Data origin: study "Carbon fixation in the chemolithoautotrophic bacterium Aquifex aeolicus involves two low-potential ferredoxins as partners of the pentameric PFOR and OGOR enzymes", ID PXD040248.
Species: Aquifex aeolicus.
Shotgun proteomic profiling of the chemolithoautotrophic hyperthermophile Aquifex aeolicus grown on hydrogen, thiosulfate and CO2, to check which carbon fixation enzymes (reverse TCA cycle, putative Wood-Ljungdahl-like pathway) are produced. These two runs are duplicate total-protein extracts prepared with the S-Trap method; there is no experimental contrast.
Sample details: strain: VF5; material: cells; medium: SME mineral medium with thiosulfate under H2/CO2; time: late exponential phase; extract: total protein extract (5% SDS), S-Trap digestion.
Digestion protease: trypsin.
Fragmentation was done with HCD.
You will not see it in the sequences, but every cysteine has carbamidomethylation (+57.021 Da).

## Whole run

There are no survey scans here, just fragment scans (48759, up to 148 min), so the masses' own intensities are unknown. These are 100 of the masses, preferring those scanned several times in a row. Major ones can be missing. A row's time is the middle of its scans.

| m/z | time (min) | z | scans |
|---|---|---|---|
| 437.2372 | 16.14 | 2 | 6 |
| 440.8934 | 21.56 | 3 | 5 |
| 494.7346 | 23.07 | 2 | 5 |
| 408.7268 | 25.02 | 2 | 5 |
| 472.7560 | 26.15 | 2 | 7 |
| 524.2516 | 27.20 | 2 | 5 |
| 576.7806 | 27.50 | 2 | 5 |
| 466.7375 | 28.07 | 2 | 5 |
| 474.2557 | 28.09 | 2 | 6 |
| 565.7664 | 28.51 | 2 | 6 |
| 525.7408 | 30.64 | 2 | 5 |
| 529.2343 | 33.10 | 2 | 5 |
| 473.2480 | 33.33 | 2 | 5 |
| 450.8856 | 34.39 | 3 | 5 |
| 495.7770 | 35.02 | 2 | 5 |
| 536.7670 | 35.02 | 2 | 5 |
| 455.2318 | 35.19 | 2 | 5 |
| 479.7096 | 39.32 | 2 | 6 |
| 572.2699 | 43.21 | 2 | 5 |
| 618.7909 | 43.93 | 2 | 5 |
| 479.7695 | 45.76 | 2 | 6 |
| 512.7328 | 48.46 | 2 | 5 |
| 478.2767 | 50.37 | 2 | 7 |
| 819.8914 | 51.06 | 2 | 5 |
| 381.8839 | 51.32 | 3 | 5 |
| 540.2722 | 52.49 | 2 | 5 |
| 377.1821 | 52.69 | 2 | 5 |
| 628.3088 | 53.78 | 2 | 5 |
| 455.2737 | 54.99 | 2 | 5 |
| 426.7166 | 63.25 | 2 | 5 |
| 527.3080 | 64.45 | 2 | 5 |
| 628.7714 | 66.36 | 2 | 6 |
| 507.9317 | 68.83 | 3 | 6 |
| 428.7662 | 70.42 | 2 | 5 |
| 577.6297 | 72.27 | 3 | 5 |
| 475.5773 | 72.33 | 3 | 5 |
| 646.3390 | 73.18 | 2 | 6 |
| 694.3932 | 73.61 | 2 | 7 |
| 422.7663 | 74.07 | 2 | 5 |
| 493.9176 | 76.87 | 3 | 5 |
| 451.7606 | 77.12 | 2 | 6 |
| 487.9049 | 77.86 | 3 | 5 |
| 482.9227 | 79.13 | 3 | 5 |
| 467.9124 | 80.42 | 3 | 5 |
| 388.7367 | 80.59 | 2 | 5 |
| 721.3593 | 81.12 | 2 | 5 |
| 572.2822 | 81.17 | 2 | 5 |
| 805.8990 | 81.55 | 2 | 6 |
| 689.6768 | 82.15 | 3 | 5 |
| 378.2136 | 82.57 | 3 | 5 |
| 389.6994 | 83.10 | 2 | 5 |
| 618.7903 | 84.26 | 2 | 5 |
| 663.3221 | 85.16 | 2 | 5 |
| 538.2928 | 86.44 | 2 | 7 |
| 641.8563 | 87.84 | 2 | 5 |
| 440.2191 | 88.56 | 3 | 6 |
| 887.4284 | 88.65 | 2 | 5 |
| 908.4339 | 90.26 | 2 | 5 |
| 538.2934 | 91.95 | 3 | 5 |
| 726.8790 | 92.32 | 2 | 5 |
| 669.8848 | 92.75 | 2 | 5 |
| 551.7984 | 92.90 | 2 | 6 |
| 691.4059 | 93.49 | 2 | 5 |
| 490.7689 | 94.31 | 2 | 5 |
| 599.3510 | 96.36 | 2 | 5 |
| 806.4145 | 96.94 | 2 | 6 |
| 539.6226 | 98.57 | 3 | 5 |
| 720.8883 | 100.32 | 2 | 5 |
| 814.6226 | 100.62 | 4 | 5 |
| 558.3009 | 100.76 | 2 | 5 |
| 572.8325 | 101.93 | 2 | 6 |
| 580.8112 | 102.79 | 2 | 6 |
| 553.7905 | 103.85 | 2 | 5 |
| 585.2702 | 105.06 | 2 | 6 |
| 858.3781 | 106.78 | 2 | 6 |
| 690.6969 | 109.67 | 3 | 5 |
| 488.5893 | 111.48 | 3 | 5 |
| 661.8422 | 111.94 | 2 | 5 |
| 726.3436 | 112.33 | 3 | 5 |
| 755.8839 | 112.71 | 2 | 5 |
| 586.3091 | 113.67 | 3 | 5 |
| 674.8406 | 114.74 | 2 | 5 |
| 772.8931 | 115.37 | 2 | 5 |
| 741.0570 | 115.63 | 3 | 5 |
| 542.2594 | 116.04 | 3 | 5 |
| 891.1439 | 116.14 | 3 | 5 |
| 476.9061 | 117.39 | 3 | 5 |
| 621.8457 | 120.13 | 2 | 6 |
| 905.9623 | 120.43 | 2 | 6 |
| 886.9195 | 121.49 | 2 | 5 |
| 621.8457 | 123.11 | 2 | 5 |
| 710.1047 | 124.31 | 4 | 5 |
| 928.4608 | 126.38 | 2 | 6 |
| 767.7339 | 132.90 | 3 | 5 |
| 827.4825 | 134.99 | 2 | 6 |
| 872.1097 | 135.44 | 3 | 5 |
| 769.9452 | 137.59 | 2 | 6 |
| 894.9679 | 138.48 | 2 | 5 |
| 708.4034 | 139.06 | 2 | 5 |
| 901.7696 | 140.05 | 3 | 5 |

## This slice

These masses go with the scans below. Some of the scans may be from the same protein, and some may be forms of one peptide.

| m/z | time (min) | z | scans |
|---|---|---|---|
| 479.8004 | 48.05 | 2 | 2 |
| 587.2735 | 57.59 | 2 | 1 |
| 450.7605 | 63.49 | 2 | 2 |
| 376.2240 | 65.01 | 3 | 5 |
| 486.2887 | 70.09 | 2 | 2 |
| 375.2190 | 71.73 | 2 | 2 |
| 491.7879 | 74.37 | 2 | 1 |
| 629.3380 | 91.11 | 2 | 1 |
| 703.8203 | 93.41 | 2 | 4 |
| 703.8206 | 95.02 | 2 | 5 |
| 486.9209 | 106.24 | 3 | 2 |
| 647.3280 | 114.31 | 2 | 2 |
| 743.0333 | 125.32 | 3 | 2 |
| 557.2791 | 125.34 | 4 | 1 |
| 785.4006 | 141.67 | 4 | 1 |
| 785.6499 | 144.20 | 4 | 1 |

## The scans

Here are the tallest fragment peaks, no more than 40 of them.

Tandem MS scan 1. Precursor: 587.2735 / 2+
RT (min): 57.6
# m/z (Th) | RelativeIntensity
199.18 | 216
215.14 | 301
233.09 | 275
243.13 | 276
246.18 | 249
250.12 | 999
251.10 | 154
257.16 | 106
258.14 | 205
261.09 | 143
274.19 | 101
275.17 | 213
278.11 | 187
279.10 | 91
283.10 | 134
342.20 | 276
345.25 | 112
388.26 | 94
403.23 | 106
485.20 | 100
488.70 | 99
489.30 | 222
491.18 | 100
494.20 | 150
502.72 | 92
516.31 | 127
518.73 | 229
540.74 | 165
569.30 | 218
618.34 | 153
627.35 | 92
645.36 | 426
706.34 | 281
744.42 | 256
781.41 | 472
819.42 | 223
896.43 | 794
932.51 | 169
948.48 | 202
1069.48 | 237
Match: NYDYETLQK 0.99
Source protein: 1-deoxy-D-xylulose-5-phosphate synthase (dxs, O67036)
Labelled peaks: 250.12: a2, 257.16: y2-H2O, 258.14: y2-NH3, 261.09: b2-NH3, 275.17: y2, 278.11: b2, 388.26: y3, 489.30: y4, 618.34: y5, 781.41: y6, 896.43: y7

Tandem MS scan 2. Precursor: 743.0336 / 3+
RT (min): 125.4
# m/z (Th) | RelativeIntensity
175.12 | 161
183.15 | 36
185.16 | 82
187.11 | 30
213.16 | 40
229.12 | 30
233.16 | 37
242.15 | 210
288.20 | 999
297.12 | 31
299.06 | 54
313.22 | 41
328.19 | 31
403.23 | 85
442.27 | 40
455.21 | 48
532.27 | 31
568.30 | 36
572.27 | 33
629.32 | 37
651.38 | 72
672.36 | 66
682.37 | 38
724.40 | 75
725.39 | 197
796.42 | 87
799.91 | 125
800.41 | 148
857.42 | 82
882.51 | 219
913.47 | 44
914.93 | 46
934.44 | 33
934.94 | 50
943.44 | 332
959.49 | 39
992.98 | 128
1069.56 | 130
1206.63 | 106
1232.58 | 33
Match: AGLVGDDGPTHHGVFDLSYLR as its M+1 isotope 0.99
Source protein: 1-deoxy-D-xylulose-5-phosphate synthase (dxs, O67036)
Labelled peaks: 175.12: y1, 185.16: int LV-CO, 213.16: int LV, 229.12: int DL, 242.15: b3, 288.20: y2, 651.38: y5, 672.36: y11++, 799.91: y14++, 800.41: y14++ iso1, 857.42: y15++, 913.47: y7, 914.93: y16++, 934.44: y17-H2O++, 934.94: y17-NH3++, 943.44: y17++, 992.98: y18++, 1069.56: y9, 1206.63: y10

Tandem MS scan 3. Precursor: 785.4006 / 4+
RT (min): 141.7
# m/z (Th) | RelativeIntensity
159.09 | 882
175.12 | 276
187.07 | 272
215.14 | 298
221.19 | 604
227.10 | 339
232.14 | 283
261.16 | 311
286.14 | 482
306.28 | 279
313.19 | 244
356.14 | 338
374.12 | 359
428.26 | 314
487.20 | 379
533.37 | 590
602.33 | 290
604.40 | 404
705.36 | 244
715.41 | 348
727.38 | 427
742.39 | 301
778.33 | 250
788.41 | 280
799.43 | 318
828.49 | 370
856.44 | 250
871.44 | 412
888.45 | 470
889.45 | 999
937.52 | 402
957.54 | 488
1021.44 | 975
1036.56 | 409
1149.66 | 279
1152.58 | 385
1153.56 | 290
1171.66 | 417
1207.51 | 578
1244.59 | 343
Match: FGYHGLLTPEEIADIVAYLHDPESPINK 0.60; another sequence or form 0.40
Source protein: Uncharacterized lipoprotein aq_1806 (aq_1806, O67672), if the peptide is right
Labelled peaks: 261.16: y2, 487.20: b4-H2O, 788.41: b7, 871.44: b8-H2O, 889.45: b8, 1244.59: b11

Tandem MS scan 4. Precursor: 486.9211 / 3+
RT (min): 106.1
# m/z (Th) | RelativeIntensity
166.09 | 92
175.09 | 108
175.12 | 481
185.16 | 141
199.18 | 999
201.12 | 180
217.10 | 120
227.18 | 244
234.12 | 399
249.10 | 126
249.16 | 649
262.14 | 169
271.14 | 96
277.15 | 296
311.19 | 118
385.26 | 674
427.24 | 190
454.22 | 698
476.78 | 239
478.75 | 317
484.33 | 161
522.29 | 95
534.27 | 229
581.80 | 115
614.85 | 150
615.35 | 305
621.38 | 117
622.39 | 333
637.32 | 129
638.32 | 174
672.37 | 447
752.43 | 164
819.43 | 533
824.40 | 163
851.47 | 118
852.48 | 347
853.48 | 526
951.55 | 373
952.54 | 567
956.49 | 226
Match: NFLQHFGETPLR 0.99
Source protein: 1-deoxy-D-xylulose-5-phosphate synthase (dxs, O67036)
Labelled peaks: 175.12: y1, 234.12: a2, 385.26: y3, 478.75: y8++, 534.27: y9-NH3++, 615.35: y5, 672.37: y6, 819.43: y7, 956.49: y8

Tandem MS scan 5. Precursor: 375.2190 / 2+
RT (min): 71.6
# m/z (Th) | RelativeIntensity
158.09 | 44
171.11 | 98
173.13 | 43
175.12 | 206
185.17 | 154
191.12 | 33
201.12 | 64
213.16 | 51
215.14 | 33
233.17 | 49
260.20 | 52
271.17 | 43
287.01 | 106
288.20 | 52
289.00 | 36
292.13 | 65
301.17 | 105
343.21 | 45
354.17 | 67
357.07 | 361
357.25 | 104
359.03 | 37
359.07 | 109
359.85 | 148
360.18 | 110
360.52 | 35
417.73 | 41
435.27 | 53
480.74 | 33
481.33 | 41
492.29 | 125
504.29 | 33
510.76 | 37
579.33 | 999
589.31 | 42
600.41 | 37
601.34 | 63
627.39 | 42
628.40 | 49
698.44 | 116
Match: GISGFLR 0.85; GISGFIR 0.10
The sequence fits with Ile and with Leu.
Source protein: 1-deoxy-D-xylulose-5-phosphate synthase (dxs, O67036) (or a close relative)
Labelled peaks (top candidate): 158.09: y1-NH3, 171.11: b2, 173.13: int IS-CO, 175.12: y1, 201.12: int IS, 271.17: y2-NH3, 288.20: y2, 292.13: int SGF, 435.27: y3, 492.29: y4, 579.33: y5

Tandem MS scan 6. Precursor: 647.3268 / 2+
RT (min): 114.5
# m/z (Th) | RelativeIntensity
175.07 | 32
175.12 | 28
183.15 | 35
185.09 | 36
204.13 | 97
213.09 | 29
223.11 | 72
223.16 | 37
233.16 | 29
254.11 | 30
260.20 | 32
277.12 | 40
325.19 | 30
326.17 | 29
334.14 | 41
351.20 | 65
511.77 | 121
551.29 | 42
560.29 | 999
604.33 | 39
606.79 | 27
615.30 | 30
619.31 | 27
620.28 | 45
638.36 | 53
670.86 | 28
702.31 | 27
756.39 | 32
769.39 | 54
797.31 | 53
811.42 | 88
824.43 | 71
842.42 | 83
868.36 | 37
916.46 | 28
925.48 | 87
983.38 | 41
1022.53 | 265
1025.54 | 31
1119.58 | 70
Match: SSPPTWTSVFGK 0.99
Source protein: 1-deoxy-D-xylulose-5-phosphate synthase (dxs, O67036)
Labelled peaks: 175.07: b2, 185.09: int SP, 204.13: y2, 254.11: b3-H2O, 351.20: y3, 511.77: y9++, 551.29: y10-H2O++, 560.29: y10++, 638.36: y6, 824.43: y7, 925.48: y8, 1022.53: y9, 1119.58: y10

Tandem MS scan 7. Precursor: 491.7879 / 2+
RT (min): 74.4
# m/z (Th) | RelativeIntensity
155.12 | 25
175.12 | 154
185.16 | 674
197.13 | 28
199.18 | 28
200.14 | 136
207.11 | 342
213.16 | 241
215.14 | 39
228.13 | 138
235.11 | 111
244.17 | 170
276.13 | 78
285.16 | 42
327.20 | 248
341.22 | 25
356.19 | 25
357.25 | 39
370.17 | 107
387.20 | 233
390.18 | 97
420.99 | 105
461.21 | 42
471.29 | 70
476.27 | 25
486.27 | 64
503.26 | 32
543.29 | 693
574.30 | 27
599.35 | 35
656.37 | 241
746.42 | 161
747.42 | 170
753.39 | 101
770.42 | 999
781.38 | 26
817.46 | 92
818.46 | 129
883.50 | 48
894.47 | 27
Match: VINLGVPDR 0.99
Source protein: 1-deoxy-D-xylulose-5-phosphate synthase (dxs, O67036)
Labelled peaks: 175.12: y1, 185.16: a2, 197.13: int VP, 200.14: int IN-CO, 213.16: b2, 228.13: int IN, 285.16: int NLG, 327.20: b3, 341.22: int INL, 370.17: y3-NH3, 387.20: y3, 486.27: y4, 543.29: y5, 656.37: y6, 753.39: y7-NH3, 770.42: y7, 883.50: y8
Probable co-eluting peptide: YAFQNLPK, 2+, precursor 490.76. Ions: 235.11: b2, 244.17: y2, 357.25: y3, 471.29: y4, 599.35: y5, 746.42: y6, 817.46: y7

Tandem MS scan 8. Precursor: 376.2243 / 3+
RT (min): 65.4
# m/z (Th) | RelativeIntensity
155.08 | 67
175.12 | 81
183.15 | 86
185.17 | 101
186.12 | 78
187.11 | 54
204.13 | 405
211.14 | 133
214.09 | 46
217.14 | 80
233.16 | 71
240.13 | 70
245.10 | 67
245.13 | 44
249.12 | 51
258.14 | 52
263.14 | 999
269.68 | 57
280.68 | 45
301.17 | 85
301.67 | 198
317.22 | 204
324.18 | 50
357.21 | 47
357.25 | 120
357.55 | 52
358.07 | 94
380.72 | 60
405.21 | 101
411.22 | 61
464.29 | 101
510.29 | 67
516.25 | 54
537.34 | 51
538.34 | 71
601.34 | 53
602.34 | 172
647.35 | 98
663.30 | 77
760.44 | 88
Match: GPVLLHVYTK 0.90
Source protein: 1-deoxy-D-xylulose-5-phosphate synthase (dxs, O67036)
Labelled peaks: 155.08: b2, 324.18: y5++, 380.72: y6++, 411.22: y3, 510.29: y4, 647.35: y5, 760.44: y6
Probable co-eluting peptide: KEFEEFIGK, 3+, precursor 376.20. Ions: 204.13: y2, 258.14: b2, 317.22: y3, 405.21: b3, 464.29: y4, 663.30: b5

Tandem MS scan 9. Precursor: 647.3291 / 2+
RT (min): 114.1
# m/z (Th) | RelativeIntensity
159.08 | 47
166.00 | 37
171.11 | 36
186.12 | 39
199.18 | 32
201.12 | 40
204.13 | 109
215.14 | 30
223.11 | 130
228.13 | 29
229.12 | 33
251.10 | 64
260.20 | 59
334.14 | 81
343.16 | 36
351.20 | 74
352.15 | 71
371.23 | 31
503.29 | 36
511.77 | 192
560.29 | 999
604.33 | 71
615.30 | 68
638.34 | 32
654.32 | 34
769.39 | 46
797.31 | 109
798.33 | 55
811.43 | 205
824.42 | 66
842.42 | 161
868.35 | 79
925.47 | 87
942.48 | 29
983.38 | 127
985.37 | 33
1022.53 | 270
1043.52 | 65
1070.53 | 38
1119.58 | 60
The same precursor as scan 6 and at about the same time. The peaks in common include scan 6's y3, y6, y7, y8, y9, y9++, y10 and y10++.
Match: SSPPTWTSVFGK 0.99
Source protein: 1-deoxy-D-xylulose-5-phosphate synthase (dxs, O67036)
Labelled peaks: 186.12: y2-H2O, 204.13: y2, 351.20: y3, 511.77: y9++, 560.29: y10++, 638.34: y6, 824.42: y7, 925.47: y8, 1022.53: y9, 1119.58: y10

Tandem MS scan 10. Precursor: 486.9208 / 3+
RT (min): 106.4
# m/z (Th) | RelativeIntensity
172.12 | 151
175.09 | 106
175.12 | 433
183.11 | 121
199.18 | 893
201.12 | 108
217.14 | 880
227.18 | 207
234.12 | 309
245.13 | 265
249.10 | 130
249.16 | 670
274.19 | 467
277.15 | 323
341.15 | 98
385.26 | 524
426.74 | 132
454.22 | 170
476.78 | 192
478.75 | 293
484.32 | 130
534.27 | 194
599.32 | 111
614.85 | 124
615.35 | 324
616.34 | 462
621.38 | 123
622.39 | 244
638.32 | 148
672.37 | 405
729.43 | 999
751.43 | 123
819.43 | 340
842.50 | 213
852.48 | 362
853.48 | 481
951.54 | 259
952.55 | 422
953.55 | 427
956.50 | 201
Same precursor as scan 4 and at about the same time. Shared peaks include scan 4's y1, y3, y5, y6, y7, y8 and y8++.
Match: NFLQHFGETPLR 0.99
Source protein: 1-deoxy-D-xylulose-5-phosphate synthase (dxs, O67036)
Labelled peaks: 175.12: y1, 234.12: a2, 385.26: y3, 478.75: y8++, 534.27: y9-NH3++, 599.32: y10++, 615.35: y5, 672.37: y6, 819.43: y7, 956.50: y8

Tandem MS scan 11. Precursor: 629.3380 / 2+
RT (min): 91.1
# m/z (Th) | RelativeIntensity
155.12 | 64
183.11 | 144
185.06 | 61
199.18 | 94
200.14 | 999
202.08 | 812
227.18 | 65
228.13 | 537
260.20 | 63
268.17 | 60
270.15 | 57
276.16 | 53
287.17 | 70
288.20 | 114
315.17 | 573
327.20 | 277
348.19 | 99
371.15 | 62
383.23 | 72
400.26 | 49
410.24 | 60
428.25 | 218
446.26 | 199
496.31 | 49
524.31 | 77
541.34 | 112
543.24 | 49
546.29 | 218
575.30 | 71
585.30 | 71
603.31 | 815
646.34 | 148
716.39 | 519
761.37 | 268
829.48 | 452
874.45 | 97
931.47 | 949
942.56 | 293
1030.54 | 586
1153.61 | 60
Match: NLVGIDAEGIEK 0.99
Source protein: 1-deoxy-D-xylulose-5-phosphate synthase (dxs, O67036)
Labelled peaks: 200.14: a2, 228.13: b2, 276.16: y2, 327.20: b3, 428.25: y4-H2O, 446.26: y4, 575.30: y5, 646.34: y6, 761.37: y7, 874.45: y8, 931.47: y9, 1030.54: y10
Probable co-eluting peptide: SNILLIGPTGSGK, 2+, precursor 628.86. Ions: 202.08: b2, 315.17: b3, 348.19: y4, 541.34: b5, 546.29: y6, 603.31: y7, 716.39: y8, 829.48: y9, 942.56: y10

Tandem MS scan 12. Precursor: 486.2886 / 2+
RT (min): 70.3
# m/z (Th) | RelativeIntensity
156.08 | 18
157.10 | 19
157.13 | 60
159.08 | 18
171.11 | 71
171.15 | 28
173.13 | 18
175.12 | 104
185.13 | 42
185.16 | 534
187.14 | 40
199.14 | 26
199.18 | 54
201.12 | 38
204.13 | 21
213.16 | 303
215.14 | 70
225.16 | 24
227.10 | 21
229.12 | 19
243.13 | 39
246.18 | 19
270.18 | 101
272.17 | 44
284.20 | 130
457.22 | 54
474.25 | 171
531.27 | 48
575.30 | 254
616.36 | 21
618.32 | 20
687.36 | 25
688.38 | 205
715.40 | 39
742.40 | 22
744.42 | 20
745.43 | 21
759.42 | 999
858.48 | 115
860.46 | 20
Match: IVAITPAMR 0.99
Source protein: 1-deoxy-D-xylulose-5-phosphate synthase (dxs, O67036)
Labelled peaks: 157.13: int AI-CO, 171.11: int VA, 175.12: y1, 185.13: int AI, 185.16: a2, 187.14: int IT-CO, 213.16: b2, 215.14: int IT, 229.12: y4-NH3++, 284.20: b3, 457.22: y4-NH3, 474.25: y4, 575.30: y5, 688.38: y6, 742.40: y7-NH3, 759.42: y7, 858.48: y8

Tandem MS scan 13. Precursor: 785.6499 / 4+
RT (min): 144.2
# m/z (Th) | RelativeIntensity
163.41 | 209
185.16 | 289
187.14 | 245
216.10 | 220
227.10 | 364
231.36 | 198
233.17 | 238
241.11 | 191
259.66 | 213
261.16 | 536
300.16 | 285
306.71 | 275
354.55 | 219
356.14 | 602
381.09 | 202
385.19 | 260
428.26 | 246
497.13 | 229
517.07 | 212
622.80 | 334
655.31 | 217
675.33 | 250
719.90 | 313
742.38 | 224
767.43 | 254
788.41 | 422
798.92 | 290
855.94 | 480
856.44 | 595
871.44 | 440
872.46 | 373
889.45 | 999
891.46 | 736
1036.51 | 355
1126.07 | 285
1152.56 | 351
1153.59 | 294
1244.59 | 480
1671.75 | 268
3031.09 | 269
Match: FGYHGLLTPEEIADIVAYLHDPESPINK as its M+1 isotope 0.90
Source protein: Uncharacterized lipoprotein aq_1806 (aq_1806, O67672)
Labelled peaks: 261.16: y2, 300.16: int IAD, 356.14: int PEE, 622.80: b11++, 675.33: b6, 788.41: b7, 855.94: y15++, 856.44: y15++ iso1, 871.44: b8-H2O, 889.45: b8, 891.46: y16++, 1036.51: y9, 1244.59: b11

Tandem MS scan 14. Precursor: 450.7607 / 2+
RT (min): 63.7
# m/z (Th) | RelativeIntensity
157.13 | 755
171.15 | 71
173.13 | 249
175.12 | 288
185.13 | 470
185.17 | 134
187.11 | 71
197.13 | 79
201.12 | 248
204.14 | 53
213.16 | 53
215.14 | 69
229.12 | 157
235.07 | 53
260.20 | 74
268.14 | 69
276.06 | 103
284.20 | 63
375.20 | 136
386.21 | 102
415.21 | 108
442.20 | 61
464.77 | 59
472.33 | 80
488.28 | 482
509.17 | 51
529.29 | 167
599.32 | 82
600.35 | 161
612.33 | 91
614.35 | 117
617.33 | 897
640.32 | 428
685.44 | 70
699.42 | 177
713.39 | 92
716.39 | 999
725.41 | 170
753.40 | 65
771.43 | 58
Match: ALVELAER 0.99
Source protein: 1-deoxy-D-xylulose-5-phosphate synthase (dxs, O67036)
Labelled peaks: 157.13: a2, 175.12: y1, 185.13: b2, 185.17: int LV-CO, 201.12: int VE-CO, 213.16: int LV, 229.12: int VE, 284.20: b3, 375.20: y3, 488.28: y4, 599.32: y5-H2O, 617.33: y5, 716.39: y6

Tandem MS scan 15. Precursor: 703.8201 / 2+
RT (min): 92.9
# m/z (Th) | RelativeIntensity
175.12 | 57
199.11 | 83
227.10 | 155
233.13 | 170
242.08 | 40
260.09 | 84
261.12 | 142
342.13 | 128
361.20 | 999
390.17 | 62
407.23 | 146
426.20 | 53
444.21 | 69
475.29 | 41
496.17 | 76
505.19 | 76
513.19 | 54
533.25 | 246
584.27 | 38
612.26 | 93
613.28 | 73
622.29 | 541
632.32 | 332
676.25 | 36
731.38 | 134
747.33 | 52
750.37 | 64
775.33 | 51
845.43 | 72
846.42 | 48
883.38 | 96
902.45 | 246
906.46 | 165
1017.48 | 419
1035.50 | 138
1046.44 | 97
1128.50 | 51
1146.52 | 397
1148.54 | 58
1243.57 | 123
Match: YPEDGNVVGDWR 0.99
Source protein: Uncharacterized lipoprotein aq_1806 (aq_1806, O67672)
Labelled peaks: 175.12: y1, 199.11: int PE-CO, 227.10: int PE, 233.13: a2, 261.12: b2, 342.13: int PED, 361.20: y2, 390.17: b3, 505.19: b4, 513.19: int PEDGN, 533.25: y4, 612.26: int PEDGNV, 613.28: y11-H2O++, 622.29: y11++, 632.32: y5, 676.25: b6, 731.38: y6, 747.33: a7, 775.33: b7, 845.43: y7, 902.45: y8, 1017.48: y9, 1046.44: b10, 1128.50: y10-H2O, 1146.52: y10, 1243.57: y11

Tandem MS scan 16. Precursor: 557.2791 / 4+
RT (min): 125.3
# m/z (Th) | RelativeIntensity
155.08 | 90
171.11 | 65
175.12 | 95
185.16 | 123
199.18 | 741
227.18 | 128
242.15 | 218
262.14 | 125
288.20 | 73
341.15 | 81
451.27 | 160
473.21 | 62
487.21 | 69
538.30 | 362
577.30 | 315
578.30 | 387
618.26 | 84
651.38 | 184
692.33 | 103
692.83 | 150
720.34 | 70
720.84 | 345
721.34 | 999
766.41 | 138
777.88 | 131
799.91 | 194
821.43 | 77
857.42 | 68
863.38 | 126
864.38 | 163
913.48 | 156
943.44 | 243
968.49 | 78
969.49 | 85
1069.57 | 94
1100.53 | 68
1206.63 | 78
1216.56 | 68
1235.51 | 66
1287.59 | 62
Match: AGLVGDDGPTHHGVFDLSYLR 0.99
Source protein: 1-deoxy-D-xylulose-5-phosphate synthase (dxs, O67036)
Labelled peaks: 175.12: y1, 242.15: b3, 288.20: y2, 451.27: y3, 538.30: y4, 651.38: y5, 766.41: y6, 799.91: y14++, 857.42: y15++, 913.48: y7, 943.44: y17++, 1069.57: y9, 1206.63: y10

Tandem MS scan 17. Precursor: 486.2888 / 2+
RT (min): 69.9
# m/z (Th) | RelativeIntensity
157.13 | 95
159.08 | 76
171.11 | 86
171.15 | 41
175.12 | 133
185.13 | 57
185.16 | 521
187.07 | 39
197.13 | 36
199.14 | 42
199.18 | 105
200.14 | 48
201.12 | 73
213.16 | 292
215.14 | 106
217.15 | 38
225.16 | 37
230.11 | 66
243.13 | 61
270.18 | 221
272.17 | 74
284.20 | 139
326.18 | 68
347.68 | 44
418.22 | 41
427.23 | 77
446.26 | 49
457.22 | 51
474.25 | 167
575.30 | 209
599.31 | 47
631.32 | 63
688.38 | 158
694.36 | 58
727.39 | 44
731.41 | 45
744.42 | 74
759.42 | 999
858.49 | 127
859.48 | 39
Same precursor as scan 12 and at about the same time. Shared peaks include that scan's b2, b3, y1, y4, y5, y6, y7 and y8.
Match: IVAITPAMR 0.99
Source protein: 1-deoxy-D-xylulose-5-phosphate synthase (dxs, O67036)
Labelled peaks: 157.13: int AI-CO, 171.11: int VA, 175.12: y1, 185.13: int AI, 185.16: a2, 197.13: int IT-H2O, 213.16: b2, 215.14: int IT, 284.20: b3, 457.22: y4-NH3, 474.25: y4, 575.30: y5, 688.38: y6, 759.42: y7, 858.49: y8

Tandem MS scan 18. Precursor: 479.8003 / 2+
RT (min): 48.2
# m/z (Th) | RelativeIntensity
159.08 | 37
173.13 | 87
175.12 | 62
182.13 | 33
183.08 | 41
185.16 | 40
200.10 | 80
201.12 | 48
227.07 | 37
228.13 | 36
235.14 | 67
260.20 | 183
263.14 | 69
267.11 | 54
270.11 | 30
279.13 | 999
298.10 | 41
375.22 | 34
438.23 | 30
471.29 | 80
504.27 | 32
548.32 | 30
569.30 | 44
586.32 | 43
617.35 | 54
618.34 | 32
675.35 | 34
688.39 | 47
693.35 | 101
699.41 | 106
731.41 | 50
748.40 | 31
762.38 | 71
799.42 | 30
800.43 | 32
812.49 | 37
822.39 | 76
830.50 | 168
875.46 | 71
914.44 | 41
Match: KGESLALLK 0.99
Source protein: Uncharacterized lipoprotein aq_1806 (aq_1806, O67672)
Labelled peaks: 260.20: y2, 471.29: precursor-NH3++, 569.30: b6-NH3, 586.32: b6, 699.41: b7, 812.49: b8, 830.50: y8

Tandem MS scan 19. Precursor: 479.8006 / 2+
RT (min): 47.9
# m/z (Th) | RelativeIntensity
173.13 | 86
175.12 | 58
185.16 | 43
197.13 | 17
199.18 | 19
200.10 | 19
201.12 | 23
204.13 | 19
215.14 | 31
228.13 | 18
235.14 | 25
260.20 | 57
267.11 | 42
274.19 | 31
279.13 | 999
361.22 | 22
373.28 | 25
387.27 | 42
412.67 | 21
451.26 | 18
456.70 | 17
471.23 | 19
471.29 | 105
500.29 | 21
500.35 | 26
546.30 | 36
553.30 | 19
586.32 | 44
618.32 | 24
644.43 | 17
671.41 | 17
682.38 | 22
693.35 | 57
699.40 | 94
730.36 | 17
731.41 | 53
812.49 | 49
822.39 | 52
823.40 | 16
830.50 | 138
The same precursor as scan 18 and at about the same time. The peaks in common include scan 18's b6, b7, b8, y2 and y8.
Match: KGESLALLK 0.99
Source protein: Uncharacterized lipoprotein aq_1806 (aq_1806, O67672)
Labelled peaks: 260.20: y2, 373.28: y3, 471.29: precursor-NH3++, 586.32: b6, 644.43: y6, 671.41: a7, 682.38: b7-NH3, 699.40: b7, 812.49: b8, 830.50: y8

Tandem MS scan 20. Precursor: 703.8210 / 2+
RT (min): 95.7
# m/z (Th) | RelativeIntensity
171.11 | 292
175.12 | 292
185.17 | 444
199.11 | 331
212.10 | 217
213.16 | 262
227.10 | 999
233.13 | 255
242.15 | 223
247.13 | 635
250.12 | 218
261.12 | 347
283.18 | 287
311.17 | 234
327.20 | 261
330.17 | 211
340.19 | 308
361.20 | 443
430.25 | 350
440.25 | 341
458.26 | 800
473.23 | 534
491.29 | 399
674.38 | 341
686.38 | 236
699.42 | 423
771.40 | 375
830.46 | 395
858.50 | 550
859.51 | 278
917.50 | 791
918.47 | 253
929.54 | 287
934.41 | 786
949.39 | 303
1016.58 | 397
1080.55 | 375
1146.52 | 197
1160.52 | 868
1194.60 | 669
The same precursor as scan 15, but 3 min later. The peaks in common include that scan's b2, y1, y2 and y10.
Match: YPEDGNVVGDWR 0.90
Source protein: Uncharacterized lipoprotein aq_1806 (aq_1806, O67672)
Labelled peaks: 175.12: y1, 233.13: a2, 261.12: b2, 361.20: y2, 1146.52: y10
Probable co-eluting peptide: IVNYSMTNPIVR, 2+, precursor 703.88. Ions: 213.16: b2, 327.20: b3, 699.42: y6, 830.46: y7, 1080.55: y9, 1194.60: y10

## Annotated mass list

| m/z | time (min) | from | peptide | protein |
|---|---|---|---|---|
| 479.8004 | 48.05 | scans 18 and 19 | KGESLALLK | aq_1806 |
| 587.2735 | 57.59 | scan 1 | NYDYETLQK | dxs |
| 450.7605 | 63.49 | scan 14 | ALVELAER | dxs |
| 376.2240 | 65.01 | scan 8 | GPVLLHVYTK | dxs |
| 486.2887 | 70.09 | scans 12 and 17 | IVAITPAMR | dxs |
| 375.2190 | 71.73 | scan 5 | GISGFLR | dxs (or a close relative) |
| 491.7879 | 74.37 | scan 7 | VINLGVPDR | dxs |
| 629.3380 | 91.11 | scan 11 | NLVGIDAEGIEK | dxs |
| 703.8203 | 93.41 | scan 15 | YPEDGNVVGDWR | aq_1806 |
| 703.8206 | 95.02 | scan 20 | YPEDGNVVGDWR | aq_1806 |
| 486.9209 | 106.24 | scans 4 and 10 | NFLQHFGETPLR | dxs |
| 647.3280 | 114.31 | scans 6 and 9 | SSPPTWTSVFGK | dxs |
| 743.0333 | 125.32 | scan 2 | AGLVGDDGPTHHGVFDLSYLR as its M+1 isotope | dxs |
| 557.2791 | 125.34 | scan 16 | AGLVGDDGPTHHGVFDLSYLR | dxs |
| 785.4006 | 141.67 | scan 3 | FGYHGLLTPEEIADIVAYLHDPESPINK (uncertain) | aq_1806, if the peptide is right |
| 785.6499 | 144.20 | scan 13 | FGYHGLLTPEEIADIVAYLHDPESPINK as its M+1 isotope | aq_1806 |

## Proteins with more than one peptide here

- Scans 1, 2, 4, 5, 6, 7, 8, 9, 10, 11, 12, 14, 16 and 17: 10 peptides of 1-deoxy-D-xylulose-5-phosphate synthase (dxs, O67036). These scans cover residues 19-27, 100-106, 213-224, 274-283, 315-334, 338-346, 420-440, 585-593 and 605-616 of its 628 residues. 1 of the peptides could also come from a close relative.
- Scans 13, 15, 18, 19 and 20: 3 peptides of Uncharacterized lipoprotein aq_1806 (aq_1806, O67672). These scans cover residues 89-109 and 179-206 of its 206 residues. Scan 3 may belong here too.